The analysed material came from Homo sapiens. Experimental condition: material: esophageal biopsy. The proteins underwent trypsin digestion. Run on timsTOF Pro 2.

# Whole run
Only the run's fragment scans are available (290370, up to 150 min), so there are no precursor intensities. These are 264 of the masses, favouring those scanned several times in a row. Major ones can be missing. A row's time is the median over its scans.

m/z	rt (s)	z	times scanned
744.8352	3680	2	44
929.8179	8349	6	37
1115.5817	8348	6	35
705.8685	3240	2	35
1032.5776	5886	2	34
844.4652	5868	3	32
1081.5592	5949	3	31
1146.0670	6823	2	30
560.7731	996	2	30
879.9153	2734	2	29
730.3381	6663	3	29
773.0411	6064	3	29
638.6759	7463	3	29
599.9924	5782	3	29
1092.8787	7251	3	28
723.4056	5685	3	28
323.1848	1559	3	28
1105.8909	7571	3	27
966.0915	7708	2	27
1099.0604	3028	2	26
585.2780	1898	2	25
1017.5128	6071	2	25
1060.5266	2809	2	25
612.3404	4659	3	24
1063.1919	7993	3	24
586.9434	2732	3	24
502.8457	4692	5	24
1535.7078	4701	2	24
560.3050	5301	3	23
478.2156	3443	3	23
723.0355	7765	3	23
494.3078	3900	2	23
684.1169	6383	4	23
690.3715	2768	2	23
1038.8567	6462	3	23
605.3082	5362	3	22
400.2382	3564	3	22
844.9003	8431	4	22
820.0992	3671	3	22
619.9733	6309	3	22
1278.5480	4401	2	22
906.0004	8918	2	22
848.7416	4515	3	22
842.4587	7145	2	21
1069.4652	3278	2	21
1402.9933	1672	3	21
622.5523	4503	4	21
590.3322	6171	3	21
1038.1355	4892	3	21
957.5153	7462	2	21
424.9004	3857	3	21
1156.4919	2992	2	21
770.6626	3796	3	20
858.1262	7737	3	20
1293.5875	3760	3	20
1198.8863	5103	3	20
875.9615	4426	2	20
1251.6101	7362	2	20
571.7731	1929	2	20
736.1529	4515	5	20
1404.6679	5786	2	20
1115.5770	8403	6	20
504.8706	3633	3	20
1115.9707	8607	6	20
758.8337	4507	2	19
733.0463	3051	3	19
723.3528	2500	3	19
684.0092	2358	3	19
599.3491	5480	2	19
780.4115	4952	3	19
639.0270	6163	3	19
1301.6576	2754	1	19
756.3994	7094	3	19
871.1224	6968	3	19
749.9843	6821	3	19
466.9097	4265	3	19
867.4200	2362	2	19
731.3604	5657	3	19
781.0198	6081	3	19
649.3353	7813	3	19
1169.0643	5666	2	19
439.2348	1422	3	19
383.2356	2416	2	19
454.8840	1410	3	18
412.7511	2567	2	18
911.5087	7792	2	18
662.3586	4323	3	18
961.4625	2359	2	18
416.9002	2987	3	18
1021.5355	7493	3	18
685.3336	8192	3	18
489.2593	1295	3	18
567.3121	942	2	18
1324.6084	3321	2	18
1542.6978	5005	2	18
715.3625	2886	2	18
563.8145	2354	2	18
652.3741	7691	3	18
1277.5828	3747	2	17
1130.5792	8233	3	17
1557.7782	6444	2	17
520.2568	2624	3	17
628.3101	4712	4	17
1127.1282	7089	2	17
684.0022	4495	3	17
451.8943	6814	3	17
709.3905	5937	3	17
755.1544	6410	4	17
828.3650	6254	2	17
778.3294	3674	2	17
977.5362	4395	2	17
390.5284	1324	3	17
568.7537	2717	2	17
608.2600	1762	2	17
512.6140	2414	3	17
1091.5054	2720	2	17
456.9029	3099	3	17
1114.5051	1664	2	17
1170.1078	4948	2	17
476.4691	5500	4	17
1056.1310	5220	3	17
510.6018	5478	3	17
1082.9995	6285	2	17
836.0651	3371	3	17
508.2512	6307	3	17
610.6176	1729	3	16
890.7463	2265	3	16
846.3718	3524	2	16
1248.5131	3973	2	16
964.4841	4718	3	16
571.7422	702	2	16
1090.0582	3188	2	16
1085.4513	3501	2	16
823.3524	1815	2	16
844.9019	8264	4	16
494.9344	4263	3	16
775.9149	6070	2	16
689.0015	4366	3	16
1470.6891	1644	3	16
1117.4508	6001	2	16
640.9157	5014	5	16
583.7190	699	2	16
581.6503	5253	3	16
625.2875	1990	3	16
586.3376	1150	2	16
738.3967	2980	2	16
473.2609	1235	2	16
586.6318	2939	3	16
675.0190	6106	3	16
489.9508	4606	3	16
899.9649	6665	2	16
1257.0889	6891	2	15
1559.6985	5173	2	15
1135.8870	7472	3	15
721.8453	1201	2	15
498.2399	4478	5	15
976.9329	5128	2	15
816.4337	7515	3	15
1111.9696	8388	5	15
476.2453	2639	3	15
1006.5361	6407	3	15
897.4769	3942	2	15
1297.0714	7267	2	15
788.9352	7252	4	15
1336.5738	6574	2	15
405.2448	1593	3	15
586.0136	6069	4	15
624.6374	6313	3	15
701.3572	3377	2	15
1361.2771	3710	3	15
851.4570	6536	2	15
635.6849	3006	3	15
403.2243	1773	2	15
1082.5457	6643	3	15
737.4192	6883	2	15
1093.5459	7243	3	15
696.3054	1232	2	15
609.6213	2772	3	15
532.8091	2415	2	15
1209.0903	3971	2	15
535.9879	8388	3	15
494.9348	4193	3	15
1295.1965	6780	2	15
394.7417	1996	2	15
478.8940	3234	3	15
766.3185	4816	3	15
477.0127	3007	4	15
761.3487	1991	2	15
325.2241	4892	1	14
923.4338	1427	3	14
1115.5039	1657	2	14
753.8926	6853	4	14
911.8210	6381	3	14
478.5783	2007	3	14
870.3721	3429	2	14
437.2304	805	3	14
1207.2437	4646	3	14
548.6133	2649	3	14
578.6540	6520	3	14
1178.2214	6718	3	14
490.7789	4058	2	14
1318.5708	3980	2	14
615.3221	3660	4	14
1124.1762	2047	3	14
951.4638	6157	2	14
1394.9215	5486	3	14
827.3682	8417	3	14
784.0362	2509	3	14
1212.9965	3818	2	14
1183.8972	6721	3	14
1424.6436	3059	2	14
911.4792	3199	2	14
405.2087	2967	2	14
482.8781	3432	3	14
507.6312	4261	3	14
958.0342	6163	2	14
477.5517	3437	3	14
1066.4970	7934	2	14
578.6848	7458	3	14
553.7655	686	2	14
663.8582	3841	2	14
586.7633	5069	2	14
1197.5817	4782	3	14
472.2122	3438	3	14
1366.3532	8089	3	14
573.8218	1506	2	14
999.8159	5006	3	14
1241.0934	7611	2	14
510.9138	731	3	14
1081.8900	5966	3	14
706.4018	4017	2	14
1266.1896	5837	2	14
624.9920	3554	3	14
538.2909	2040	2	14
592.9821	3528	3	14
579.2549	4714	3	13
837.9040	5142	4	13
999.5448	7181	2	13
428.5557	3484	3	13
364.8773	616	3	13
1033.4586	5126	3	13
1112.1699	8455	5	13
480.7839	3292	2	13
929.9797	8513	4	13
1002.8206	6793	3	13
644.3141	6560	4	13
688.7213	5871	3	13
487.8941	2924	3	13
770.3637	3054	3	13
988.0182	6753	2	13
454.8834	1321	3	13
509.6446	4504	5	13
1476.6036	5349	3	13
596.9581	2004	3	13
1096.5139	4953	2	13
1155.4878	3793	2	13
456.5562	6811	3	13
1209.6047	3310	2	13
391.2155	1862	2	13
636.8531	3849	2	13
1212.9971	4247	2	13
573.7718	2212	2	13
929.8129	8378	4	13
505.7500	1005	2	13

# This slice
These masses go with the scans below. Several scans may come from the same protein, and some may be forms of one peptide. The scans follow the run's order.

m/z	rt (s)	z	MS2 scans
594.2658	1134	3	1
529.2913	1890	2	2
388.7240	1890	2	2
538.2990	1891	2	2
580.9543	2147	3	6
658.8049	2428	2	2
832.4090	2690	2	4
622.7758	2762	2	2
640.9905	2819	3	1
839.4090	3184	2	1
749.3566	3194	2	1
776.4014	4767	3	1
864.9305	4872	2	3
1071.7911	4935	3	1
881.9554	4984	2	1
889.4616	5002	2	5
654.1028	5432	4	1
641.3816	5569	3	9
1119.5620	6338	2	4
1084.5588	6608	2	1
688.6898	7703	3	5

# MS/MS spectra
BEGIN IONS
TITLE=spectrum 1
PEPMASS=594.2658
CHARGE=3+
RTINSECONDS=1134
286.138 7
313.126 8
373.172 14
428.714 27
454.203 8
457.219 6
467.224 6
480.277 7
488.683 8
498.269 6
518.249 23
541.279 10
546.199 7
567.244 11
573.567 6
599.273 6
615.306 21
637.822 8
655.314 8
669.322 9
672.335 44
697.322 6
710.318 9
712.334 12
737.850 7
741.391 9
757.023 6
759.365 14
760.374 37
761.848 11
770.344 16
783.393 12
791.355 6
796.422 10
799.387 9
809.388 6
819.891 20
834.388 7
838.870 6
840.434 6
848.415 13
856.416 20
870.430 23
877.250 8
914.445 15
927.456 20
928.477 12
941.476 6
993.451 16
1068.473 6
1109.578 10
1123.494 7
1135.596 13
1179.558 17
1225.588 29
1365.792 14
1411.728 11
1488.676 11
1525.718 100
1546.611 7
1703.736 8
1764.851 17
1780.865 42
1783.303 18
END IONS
Best hit: NQDNLQGW[+15.9949]NKTM[+15.9949]DGK, probability 0.40
Source protein: UMP-CMP kinase (CMPK1, P30085), if the peptide is right
Ions assigned: 567.244 y5 | 599.273 b10-NH3++ | 655.314 y11++ | 712.334 y12++ | 770.344 b7 | 809.388 y7 | 993.451 y8-H2O | 1068.473 y9

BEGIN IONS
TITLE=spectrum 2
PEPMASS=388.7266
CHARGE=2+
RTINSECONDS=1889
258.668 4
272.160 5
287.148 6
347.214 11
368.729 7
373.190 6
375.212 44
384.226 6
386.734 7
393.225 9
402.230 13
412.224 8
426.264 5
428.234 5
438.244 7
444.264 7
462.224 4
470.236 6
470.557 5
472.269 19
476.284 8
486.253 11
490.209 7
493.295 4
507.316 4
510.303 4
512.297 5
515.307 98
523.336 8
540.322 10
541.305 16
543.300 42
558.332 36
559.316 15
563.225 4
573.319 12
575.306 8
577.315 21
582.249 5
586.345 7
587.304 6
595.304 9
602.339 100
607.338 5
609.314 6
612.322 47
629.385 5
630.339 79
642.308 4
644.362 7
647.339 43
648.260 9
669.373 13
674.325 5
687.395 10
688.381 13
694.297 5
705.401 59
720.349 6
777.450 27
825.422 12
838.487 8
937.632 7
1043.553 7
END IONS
Best hit: AFRPASK, probability 0.99
Source protein: Desmoglein-3 (DSG3, P32926)
Ions assigned: 272.160 b5++ | 347.214 a3 | 375.212 b3 | 384.226 y4-H2O | 402.230 y4 | 472.269 b4 | 515.307 a5 | 540.322 y5-H2O | 541.305 y5-NH3 | 543.300 b5 | 558.332 y5 | 602.339 a6 | 612.322 b6-H2O | 630.339 b6 | 687.395 y6-H2O | 688.381 y6-NH3 | 705.401 y6

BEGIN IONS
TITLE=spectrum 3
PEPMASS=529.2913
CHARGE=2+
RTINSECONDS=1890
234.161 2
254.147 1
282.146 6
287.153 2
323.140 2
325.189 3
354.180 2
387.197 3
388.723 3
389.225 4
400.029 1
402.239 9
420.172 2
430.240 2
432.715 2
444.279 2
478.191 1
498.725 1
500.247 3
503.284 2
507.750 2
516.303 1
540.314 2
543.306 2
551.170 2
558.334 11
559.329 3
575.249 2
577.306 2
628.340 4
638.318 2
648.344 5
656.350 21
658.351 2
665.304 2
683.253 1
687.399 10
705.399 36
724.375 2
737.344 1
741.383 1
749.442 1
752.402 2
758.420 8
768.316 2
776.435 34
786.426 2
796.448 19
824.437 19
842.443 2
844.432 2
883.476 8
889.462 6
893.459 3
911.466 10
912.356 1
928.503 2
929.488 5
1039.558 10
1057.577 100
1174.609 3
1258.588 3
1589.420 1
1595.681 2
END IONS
Compared with scan 2, the neutral mass is about 281.13 Da heavier. The peaks in common include that scan's y4, y5 and y6. Shifted by that mass: that scan's b3 to 656.350 (b6 here), b5 to 824.437 (b8 here), b6 to 911.466 (b9 here).
Best hit: [-18.0106]-EGIAFRPASK, probability 0.70
Source protein: Desmoglein-3 (DSG3, P32926), if the peptide is right
Ions assigned: 254.147 a3 | 282.146 b3 | 388.723 y7++ | 402.239 y4 | 500.247 b5 | 558.334 y5 | 656.350 b6 | 687.399 y6-H2O | 705.399 y6 | 758.420 y7-H2O | 776.435 y7 | 796.448 a8 | 824.437 b8 | 883.476 a9 | 893.459 b9-H2O | 911.466 b9 | 1057.577 precursor

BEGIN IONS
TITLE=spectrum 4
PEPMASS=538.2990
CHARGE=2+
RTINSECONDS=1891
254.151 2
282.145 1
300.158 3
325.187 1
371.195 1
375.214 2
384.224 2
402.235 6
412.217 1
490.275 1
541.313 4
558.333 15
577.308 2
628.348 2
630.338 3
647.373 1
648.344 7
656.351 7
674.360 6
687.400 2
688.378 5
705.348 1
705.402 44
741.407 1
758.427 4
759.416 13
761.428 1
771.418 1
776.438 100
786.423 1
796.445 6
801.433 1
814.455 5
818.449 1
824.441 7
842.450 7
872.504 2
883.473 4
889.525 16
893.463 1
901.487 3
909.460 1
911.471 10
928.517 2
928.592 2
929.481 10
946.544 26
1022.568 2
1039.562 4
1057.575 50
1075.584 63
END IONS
Compared with scan 2, the neutral mass is about 299.14 Da heavier. The peaks in common include scan 2's y4, y5 and y6. Shifted by that mass: scan 2's b3 to 674.360 (b6 here), b4 to 771.418 (b7 here), b5 to 842.450 (b8 here), b6 to 929.481 (b9 here).
Best hit: EGIAFRPASK, probability 0.99
Source protein: Desmoglein-3 (DSG3, P32926)
Ions assigned: 282.145 b3-H2O | 300.158 b3 | 371.195 b4 | 375.214 internal-AFR | 384.224 y4-H2O | 402.235 y4 | 541.313 y5-NH3 | 558.333 y5 | 656.351 b6-H2O | 674.360 b6 | 687.400 y6-H2O | 688.378 y6-NH3 | 705.402 y6 | 758.427 y7-H2O | 759.416 y7-NH3 | 771.418 b7 | 776.438 y7 | 814.455 a8 | 824.441 b8-H2O | 842.450 b8 | 872.504 y8-NH3 | 889.525 y8 | 901.487 a9 | 911.471 b9-H2O | 929.481 b9 | 946.544 y9 | 1075.584 precursor

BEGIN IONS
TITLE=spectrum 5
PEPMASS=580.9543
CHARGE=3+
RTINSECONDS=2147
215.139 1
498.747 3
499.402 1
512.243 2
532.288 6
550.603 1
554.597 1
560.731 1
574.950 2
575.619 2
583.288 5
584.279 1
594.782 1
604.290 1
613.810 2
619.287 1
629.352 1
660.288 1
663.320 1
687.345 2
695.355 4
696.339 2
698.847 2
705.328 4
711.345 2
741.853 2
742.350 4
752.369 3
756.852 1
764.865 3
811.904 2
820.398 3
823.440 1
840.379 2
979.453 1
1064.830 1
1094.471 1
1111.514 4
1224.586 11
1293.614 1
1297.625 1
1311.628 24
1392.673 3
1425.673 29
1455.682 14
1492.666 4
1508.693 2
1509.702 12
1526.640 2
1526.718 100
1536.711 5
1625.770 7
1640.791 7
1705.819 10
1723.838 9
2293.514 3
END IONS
Best hit: TLTNSLDREQASSYR, probability 0.99
Source protein: Desmoglein-3 (DSG3, P32926)
Ions assigned: 215.139 b2 | 498.747 y8++ | 512.243 y4 | 574.950 precursor-H2O+++ | 583.288 y5 | 604.290 y10-NH3++ | 711.345 y6 | 811.904 y14-NH3++ | 820.398 y14++ | 840.379 y7 | 979.453 y8-NH3 | 1094.471 y9-NH3 | 1111.514 y9 | 1224.586 y10 | 1293.614 y11-H2O | 1311.628 y11 | 1425.673 y12 | 1508.693 y13-H2O | 1509.702 y13-NH3 | 1526.718 y13

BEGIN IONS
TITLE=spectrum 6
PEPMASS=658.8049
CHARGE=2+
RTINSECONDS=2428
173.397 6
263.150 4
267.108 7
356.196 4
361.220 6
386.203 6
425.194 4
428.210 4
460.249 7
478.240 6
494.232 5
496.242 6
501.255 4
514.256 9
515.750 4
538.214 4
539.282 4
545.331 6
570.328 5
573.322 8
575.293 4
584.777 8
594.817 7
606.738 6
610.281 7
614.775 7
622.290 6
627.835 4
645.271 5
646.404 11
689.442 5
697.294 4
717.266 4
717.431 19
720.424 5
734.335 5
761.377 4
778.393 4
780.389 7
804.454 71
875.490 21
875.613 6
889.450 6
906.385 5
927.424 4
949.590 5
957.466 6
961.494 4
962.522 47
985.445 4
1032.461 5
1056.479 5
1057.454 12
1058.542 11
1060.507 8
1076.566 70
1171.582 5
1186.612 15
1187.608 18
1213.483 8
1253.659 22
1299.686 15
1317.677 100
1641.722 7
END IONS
Best hit: no peptide assigned

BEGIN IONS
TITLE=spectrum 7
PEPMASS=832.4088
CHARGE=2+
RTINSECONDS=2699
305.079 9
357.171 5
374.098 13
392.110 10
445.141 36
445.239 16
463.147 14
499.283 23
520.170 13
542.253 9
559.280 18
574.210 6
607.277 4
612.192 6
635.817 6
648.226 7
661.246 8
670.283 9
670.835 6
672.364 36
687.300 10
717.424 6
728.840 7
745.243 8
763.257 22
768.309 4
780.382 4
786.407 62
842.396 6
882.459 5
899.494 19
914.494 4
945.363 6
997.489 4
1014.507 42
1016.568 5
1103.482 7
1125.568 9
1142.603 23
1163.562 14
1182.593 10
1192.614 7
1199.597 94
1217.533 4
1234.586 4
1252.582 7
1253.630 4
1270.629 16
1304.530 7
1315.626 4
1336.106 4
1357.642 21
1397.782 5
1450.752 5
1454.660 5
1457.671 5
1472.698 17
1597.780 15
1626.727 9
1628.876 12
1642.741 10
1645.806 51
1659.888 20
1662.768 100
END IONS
Best hit: unidentified

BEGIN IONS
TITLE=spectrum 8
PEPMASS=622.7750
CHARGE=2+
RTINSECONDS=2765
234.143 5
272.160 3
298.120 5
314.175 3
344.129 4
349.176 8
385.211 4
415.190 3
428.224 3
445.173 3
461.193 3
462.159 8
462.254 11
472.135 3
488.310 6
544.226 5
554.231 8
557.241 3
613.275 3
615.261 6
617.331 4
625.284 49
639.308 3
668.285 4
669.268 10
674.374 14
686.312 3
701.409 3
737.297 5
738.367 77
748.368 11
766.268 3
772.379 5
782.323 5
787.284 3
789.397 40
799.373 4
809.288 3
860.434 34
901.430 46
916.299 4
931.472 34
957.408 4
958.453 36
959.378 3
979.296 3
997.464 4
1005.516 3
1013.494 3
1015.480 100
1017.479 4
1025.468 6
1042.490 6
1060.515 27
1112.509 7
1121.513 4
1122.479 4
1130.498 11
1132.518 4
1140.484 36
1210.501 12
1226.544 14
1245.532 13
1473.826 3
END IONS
Best hit: NDGGYLM[+31.9898]IDSK, probability 0.90
Source protein: Desmoglein-3 (DSG3, P32926)
Ions assigned: 234.143 y2 | 462.254 y4 | 557.241 y10-NH3++ | 625.284 y5 | 738.367 y6 | 766.268 b7-NH3 | 901.430 y7 | 958.453 y8 | 997.464 y9-H2O | 1015.480 y9 | 1130.498 y10

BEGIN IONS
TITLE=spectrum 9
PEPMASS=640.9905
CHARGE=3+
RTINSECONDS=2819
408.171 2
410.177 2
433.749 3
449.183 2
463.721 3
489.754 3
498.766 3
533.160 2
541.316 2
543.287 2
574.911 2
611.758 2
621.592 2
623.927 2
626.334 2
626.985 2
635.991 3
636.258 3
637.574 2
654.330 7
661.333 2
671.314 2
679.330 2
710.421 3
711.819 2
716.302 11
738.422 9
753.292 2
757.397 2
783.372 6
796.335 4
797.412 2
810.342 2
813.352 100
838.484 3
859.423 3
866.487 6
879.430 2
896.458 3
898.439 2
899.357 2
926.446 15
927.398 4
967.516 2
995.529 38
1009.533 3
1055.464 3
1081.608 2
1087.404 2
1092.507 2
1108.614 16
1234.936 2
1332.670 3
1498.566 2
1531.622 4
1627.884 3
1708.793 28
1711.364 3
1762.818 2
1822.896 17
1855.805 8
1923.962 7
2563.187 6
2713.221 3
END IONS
Best hit: VLSRPNAQELPSM[+31.9898]YQR, probability 0.40
Source protein: Prohibitin-2 (PHB2, Q99623), if the peptide is right
Ions assigned: 433.749 b8++ | 463.721 y7++ | 489.754 b9-NH3++ | 716.302 y5 | 738.422 b7 | 796.335 y6-NH3 | 813.352 y6 | 838.484 a8 | 866.487 b8 | 926.446 y7 | 995.529 b9 | 1055.464 y8 | 1108.614 b10 | 1708.793 y14

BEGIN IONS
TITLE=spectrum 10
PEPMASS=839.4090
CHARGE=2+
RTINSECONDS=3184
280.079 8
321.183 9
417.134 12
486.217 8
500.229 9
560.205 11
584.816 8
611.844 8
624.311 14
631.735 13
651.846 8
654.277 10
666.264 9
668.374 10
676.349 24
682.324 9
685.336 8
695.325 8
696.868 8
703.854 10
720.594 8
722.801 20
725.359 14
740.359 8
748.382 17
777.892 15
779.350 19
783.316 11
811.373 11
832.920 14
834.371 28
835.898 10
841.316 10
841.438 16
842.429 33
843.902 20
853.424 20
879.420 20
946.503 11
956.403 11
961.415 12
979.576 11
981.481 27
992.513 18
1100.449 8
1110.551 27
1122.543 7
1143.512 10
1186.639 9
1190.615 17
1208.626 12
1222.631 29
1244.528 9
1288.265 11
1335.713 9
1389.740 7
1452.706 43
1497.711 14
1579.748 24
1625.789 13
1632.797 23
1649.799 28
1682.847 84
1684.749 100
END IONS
Best hit: no reliable match

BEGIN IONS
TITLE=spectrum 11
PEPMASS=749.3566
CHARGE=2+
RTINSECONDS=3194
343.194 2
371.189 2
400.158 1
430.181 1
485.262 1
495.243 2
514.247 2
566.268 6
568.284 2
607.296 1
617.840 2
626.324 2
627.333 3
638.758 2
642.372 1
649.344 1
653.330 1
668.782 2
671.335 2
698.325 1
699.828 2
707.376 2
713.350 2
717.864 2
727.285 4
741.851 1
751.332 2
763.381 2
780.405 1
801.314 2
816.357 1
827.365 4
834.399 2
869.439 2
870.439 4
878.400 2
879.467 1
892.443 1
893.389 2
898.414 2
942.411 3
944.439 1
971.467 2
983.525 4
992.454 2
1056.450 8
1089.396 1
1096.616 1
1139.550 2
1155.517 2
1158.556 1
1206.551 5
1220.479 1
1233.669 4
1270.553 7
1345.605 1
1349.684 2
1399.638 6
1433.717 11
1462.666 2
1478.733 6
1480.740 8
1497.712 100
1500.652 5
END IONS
Best hit: VKDVNDNFPM[+15.9949]FR, probability 0.90
Source protein: Desmoglein-3 (DSG3, P32926)
Ions assigned: 343.194 b3 | 566.268 y4 | 649.344 y5-CH4SO | 653.330 b6-H2O | 671.335 b6 | 699.828 y11++ | 713.350 y5 | 763.381 y6-CH4SO | 942.411 y7 | 992.454 y8-CH4SO | 1056.450 y8 | 1155.517 y9 | 1206.551 y10-CH4SO | 1270.553 y10 | 1497.712 precursor

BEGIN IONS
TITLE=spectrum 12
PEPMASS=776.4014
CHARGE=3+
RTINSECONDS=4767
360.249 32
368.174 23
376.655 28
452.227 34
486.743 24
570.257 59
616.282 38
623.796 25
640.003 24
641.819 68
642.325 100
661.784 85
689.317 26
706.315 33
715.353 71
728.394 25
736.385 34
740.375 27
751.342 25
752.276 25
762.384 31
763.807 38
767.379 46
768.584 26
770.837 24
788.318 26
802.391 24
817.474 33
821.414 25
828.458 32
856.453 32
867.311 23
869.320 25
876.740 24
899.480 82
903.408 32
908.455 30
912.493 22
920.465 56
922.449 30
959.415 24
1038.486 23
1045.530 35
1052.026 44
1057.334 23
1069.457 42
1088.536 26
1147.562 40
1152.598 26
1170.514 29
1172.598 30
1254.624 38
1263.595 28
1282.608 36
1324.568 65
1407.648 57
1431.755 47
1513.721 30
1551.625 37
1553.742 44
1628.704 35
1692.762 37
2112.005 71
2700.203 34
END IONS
Best hit: TLNNRYTGPYTFALEDQPVK, probability 0.90
Source protein: Desmoglein-3 (DSG3, P32926)
Ions assigned: 452.227 b8-NH3++ | 715.353 y6 | 762.384 b6 | 828.458 y7 | 899.480 y8 | 920.465 b8 | 1263.595 b11-H2O

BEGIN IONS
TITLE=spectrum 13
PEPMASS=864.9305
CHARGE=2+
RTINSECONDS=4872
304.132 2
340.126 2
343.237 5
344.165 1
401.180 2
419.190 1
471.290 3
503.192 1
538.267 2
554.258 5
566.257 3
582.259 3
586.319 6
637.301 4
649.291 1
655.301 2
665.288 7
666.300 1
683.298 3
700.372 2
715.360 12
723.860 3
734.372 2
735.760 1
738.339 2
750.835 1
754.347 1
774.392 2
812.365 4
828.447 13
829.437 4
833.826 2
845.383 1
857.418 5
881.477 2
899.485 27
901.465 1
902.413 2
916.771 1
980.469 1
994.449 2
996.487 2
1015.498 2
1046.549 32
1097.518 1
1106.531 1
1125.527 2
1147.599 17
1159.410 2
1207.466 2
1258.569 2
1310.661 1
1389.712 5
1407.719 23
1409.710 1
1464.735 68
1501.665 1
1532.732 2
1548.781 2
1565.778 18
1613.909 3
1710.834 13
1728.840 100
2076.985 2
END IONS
Against scan 12, the neutral mass is about 598.34 Da lighter. Shared peaks include scan 12's y6, y7 and y8.
Best hit: YTGPYTFALEDQPVK, probability 0.99
Source protein: Desmoglein-3 (DSG3, P32926)
Ions assigned: 304.132 b3-H2O | 343.237 y3 | 401.180 b4-H2O | 419.190 b4 | 471.290 y4 | 554.258 a5 | 582.259 b5 | 586.319 y5 | 665.288 b6-H2O | 683.298 b6 | 715.360 y6 | 723.860 y13-H2O++ | 774.392 y14-H2O++ | 812.365 b7-H2O | 828.447 y7 | 881.477 y8-H2O | 899.485 y8 | 996.487 b9-H2O | 1046.549 y9 | 1125.527 b10-H2O | 1147.599 y10 | 1258.569 b11 | 1310.661 y11 | 1389.712 y12-H2O | 1407.719 y12 | 1464.735 y13 | 1548.781 y14-NH3 | 1565.778 y14 | 1728.840 precursor

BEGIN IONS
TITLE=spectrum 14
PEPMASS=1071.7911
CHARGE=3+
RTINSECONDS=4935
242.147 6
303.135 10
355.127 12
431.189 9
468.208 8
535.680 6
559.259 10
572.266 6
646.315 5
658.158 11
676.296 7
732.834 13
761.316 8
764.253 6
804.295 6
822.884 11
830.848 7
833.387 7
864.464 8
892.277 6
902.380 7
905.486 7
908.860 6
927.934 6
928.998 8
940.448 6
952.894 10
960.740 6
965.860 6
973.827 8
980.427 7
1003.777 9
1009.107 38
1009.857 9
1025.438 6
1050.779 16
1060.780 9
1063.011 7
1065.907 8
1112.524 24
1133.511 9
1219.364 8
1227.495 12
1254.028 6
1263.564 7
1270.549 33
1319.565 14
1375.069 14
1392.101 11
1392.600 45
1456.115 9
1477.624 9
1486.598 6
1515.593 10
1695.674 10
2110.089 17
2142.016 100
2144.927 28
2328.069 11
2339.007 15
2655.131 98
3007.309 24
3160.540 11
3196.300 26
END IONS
Best hit: [+42.0106]-M[+15.9949]LQQDSNDDTEDVSLFDAEEETTNRPR, probability 0.90
Source protein: Golgi apparatus membrane protein TVP23 homolog B (TVP23B, Q9NYZ1) (or a close relative)
Ions assigned: 303.135 b2 | 431.189 b3 | 559.259 b4 | 732.834 y12++ | 761.316 b6 | 1112.524 y19++ | 1270.549 y22++ | 1319.565 y23-NH3++ | 1392.101 y24++ | 1456.115 y25++ | 2339.007 y20 | 2655.131 y23 | 3007.309 y26-NH3

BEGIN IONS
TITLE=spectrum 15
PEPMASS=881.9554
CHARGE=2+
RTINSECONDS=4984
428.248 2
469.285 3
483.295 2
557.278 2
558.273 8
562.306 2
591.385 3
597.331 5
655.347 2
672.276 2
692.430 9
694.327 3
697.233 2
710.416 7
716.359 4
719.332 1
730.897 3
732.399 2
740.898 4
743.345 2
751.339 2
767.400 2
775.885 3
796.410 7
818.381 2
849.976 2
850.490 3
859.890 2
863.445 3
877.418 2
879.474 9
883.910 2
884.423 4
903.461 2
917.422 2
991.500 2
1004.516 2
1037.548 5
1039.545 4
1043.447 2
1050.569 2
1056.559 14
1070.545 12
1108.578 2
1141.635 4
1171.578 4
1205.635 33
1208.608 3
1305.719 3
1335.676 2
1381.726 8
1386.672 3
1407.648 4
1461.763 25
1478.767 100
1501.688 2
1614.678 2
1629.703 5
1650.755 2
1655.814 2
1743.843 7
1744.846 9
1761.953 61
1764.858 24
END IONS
Best hit: IVSQ[+0.9840]EPAGTPM[+15.9949]FLLSR, probability 0.30
Source protein: Desmoglein-3 (DSG3, P32926), if the peptide is right
Ions assigned: 558.273 b5 | 775.885 y14++ | 879.474 y7 | 884.423 b9 | 1037.548 y9 | 1108.578 y10 | 1141.635 y11-CH4SO | 1205.635 y11

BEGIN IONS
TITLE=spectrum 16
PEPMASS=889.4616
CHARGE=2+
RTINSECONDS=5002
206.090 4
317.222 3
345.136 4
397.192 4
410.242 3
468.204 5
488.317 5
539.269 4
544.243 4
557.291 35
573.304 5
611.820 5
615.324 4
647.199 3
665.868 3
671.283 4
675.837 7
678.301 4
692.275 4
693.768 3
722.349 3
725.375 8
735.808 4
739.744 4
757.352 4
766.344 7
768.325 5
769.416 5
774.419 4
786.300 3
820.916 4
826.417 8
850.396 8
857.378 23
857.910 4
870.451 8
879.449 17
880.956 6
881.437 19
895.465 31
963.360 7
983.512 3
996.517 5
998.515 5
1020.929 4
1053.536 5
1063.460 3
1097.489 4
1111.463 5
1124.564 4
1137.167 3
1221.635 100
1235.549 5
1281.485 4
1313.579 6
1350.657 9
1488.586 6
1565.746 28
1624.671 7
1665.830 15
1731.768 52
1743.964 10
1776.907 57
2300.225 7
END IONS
Best hit: IVSQEPAGTP[+15.9949]M[+15.9949]FLLSR, probability 0.75
Source protein: Desmoglein-3 (DSG3, P32926), if the peptide is right
Ions assigned: 345.136 internal-SQE | 410.242 b4-H2O | 488.317 y4 | 557.291 b5 | 675.837 y12++ | 725.375 b7 | 880.956 precursor-NH3++ | 895.465 y7 | 996.517 b10 | 1053.536 y9 | 1124.564 y10 | 1221.635 y11 | 1350.657 y12 | 1565.746 y14

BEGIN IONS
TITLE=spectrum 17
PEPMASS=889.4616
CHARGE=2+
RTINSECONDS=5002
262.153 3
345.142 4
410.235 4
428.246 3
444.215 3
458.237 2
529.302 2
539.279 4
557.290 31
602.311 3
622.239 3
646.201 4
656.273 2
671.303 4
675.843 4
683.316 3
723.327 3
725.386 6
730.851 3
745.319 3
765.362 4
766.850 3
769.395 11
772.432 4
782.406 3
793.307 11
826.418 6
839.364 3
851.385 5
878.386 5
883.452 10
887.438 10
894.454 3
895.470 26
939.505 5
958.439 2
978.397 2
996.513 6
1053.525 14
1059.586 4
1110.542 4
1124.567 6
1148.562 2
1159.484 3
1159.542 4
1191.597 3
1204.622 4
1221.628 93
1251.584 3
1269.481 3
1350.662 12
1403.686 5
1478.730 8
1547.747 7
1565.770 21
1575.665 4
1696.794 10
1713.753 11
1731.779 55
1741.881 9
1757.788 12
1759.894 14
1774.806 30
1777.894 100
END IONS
Best hit: IVSQEPAGTP[+15.9949]M[+15.9949]FLLSR, probability 0.70
Source protein: Desmoglein-3 (DSG3, P32926), if the peptide is right
Ions assigned: 262.153 y2 | 345.142 internal-SQE | 410.235 b4-H2O | 428.246 b4 | 539.279 b5-H2O | 557.290 b5 | 602.311 y11-H2O++ | 675.843 y12++ | 725.386 b7 | 730.851 y13-H2O++ | 782.406 b8 | 883.452 b9 | 895.470 y7 | 996.513 b10 | 1053.525 y9 | 1124.567 y10 | 1204.622 y11-NH3 | 1221.628 y11 | 1350.662 y12 | 1403.686 b13 | 1478.730 y13 | 1547.747 y14-H2O | 1565.770 y14

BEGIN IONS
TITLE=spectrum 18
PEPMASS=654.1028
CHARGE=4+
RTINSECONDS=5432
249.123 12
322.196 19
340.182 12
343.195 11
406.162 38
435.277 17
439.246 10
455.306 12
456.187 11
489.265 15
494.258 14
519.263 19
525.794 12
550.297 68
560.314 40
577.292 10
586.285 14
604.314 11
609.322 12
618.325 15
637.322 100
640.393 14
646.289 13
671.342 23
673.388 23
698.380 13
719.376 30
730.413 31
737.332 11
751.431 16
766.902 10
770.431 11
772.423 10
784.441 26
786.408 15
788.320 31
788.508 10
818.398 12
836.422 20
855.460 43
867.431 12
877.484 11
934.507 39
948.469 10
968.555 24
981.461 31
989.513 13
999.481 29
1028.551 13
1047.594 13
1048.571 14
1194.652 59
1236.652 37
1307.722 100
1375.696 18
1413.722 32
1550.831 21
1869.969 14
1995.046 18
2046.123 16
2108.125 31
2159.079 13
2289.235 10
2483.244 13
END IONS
Best hit: IQTYLQSTKPIIDLYEEM[+15.9949]GKVK, probability 0.90
Source protein: UMP-CMP kinase (CMPK1, P30085)
Ions assigned: 343.195 b3 | 560.314 y14+++ | 751.431 b13++ | 766.902 y13-H2O++ | 772.423 y7-CH4SO | 818.398 y7-H2O | 836.422 y7 | 981.461 y8-H2O | 989.513 y17-NH3++ | 999.481 y8 | 1048.571 y9-CH4SO | 1550.831 y13 | 1995.046 y17 | 2108.125 y18 | 2483.244 y21-NH3

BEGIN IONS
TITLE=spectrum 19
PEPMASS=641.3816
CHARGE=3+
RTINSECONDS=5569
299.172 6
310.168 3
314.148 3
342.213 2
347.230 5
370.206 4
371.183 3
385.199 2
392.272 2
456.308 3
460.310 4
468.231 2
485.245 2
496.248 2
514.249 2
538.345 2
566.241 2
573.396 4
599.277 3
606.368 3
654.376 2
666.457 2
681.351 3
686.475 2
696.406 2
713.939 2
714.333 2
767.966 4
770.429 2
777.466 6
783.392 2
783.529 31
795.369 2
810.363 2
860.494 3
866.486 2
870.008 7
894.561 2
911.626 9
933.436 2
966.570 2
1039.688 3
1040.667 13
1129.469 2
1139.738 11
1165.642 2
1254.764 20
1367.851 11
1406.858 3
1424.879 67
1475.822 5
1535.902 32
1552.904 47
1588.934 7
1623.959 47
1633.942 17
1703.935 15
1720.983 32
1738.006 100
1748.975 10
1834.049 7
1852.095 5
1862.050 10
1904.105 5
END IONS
Best hit: ALNAQGLDVEKPLILTVK, probability 0.99
Source protein: Desmoglein-3 (DSG3, P32926)
Ions assigned: 299.172 b3 | 342.213 a4 | 347.230 y3 | 370.206 b4 | 392.272 y7++ | 460.310 y4 | 573.396 y5 | 686.475 y6 | 767.966 y14-H2O++ | 783.392 b8 | 783.529 y7 | 860.494 y16-H2O++ | 911.626 y8 | 1040.667 y9 | 1139.738 y10 | 1254.764 y11 | 1367.851 y12 | 1406.858 y13-H2O | 1424.879 y13 | 1535.902 y14-NH3 | 1552.904 y14 | 1623.959 y15 | 1720.983 y16-NH3 | 1738.006 y16 | 1834.049 y17-NH3

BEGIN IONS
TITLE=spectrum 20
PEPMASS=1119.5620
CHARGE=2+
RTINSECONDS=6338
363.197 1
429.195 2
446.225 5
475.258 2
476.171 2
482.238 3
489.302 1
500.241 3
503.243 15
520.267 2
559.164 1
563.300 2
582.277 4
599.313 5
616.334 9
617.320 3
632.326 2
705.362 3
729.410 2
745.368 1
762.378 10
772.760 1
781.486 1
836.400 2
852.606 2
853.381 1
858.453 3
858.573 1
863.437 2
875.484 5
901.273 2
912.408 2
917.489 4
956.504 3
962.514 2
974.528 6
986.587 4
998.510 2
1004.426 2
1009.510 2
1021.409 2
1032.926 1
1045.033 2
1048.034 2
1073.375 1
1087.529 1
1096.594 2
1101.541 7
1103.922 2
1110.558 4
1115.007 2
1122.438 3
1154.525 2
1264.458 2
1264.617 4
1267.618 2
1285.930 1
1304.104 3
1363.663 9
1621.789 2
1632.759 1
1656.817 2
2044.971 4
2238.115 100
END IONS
Best hit: GSVAGGAVYLVYDQELLGPSDK, probability 0.99
Source protein: MICOS complex subunit MIC13 (MICOS13, Q5XKP0)
Ions assigned: 429.195 y4-NH3 | 446.225 y4 | 482.238 b7-H2O | 500.241 b7 | 503.243 y5 | 599.313 b8 | 616.334 y6 | 729.410 y7 | 762.378 b9 | 858.453 y8 | 956.504 b11-H2O | 974.528 b11 | 1101.541 y10 | 1110.558 precursor-H2O++ | 1264.617 y11 | 1363.663 y12 | 1621.789 y14-H2O | 2238.115 precursor

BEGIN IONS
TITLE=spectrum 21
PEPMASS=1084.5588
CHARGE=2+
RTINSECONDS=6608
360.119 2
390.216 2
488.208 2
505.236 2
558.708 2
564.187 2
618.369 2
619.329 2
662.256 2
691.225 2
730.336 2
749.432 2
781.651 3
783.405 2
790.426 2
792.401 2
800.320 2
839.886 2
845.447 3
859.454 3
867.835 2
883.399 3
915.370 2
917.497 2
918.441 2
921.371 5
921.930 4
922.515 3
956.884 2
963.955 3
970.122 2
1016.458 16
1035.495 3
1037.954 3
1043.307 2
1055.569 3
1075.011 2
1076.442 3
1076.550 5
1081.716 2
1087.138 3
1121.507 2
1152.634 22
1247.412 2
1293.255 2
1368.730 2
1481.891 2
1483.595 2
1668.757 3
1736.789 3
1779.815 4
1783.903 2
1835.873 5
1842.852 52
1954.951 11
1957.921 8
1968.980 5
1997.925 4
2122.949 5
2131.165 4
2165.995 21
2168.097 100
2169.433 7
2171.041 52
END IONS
Best hit: LVLPM[+15.9949]DDSEPPLNLLDNTR, probability 0.90
Source protein: Sodium/hydrogen exchanger 6 (SLC9A6, Q92581)
Ions assigned: 360.119 internal-PM[+15.9949]D | 488.208 y4-NH3 | 505.236 y4 | 691.225 internal-PM[+15.9949]DDSE | 845.447 y7 | 921.930 y16++ | 1016.458 b9 | 1152.634 y10 | 1842.852 y16 | 2168.097 precursor

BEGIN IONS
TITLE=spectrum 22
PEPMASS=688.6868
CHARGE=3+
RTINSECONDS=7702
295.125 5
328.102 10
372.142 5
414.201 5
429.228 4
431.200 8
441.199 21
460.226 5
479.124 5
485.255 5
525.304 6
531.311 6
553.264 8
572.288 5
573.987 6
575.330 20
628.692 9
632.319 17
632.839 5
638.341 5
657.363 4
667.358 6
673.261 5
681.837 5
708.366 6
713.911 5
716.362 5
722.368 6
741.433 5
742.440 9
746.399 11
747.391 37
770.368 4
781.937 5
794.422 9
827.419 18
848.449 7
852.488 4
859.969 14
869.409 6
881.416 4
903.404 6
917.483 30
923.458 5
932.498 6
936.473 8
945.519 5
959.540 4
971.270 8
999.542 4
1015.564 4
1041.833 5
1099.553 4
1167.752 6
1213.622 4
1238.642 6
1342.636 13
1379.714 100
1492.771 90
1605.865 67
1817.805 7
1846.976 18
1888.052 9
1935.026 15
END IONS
Best hit: ETDLLLDDSLVSIFGN[+0.9840]RR, probability 0.60
Source protein: Peroxiredoxin-5, mitochondrial (PRDX5, P30044), if the peptide is right
Ions assigned: 429.228 y3-NH3 | 441.199 b4-H2O | 572.288 b5 | 575.330 y10++ | 632.839 y11++ | 667.358 b6-H2O | 681.837 y12-NH3++ | 746.399 y6-NH3 | 794.422 y14-H2O++ | 859.969 y15++ | 917.483 y16++ | 932.498 y8-NH3 | 936.473 b17-H2O++ | 1379.714 y12 | 1492.771 y13 | 1605.865 y14 | 1935.026 y17

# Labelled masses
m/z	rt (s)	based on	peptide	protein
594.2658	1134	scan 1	NQDNLQGW[+15.9949]NKTM[+15.9949]DGK (only a guess)	CMPK1, if the peptide is right
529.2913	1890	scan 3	[-18.0106]-EGIAFRPASK (uncertain)	DSG3, if the peptide is right
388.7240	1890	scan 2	AFRPASK	DSG3
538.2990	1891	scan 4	EGIAFRPASK	DSG3
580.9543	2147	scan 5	TLTNSLDREQASSYR	DSG3
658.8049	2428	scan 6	unknown	-
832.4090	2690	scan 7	unknown	-
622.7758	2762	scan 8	NDGGYLM[+31.9898]IDSK	DSG3
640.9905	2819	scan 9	VLSRPNAQELPSM[+31.9898]YQR (only a guess)	PHB2, if the peptide is right
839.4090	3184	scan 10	unknown	-
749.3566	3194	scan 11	VKDVNDNFPM[+15.9949]FR	DSG3
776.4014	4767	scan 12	TLNNRYTGPYTFALEDQPVK	DSG3
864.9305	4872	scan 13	YTGPYTFALEDQPVK	DSG3
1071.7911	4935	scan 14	[+42.0106]-M[+15.9949]LQQDSNDDTEDVSLFDAEEETTNRPR	TVP23B (or a close relative)
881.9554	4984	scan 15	IVSQ[+0.9840]EPAGTPM[+15.9949]FLLSR (only a guess)	DSG3, if the peptide is right
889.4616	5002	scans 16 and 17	IVSQEPAGTP[+15.9949]M[+15.9949]FLLSR (uncertain)	DSG3, if the peptide is right
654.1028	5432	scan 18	IQTYLQSTKPIIDLYEEM[+15.9949]GKVK	CMPK1
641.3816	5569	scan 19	ALNAQGLDVEKPLILTVK	DSG3
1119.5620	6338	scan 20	GSVAGGAVYLVYDQELLGPSDK	MICOS13
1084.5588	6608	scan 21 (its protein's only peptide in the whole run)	LVLPM[+15.9949]DDSEPPLNLLDNTR	SLC9A6 (rests on one peptide)
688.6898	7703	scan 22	ETDLLLDDSLVSIFGN[+0.9840]RR (uncertain)	PRDX5, if the peptide is right

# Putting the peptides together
- Scans 2, 4, 5, 8, 11, 12, 13 and 19: 8 peptides of Desmoglein-3 (DSG3, P32926). These scans cover residues 129-146, 220-234, 257-268, 379-388, 430-440 and 515-534 of its 999 residues. Scans 3, 15, 16 and 17 may belong here too.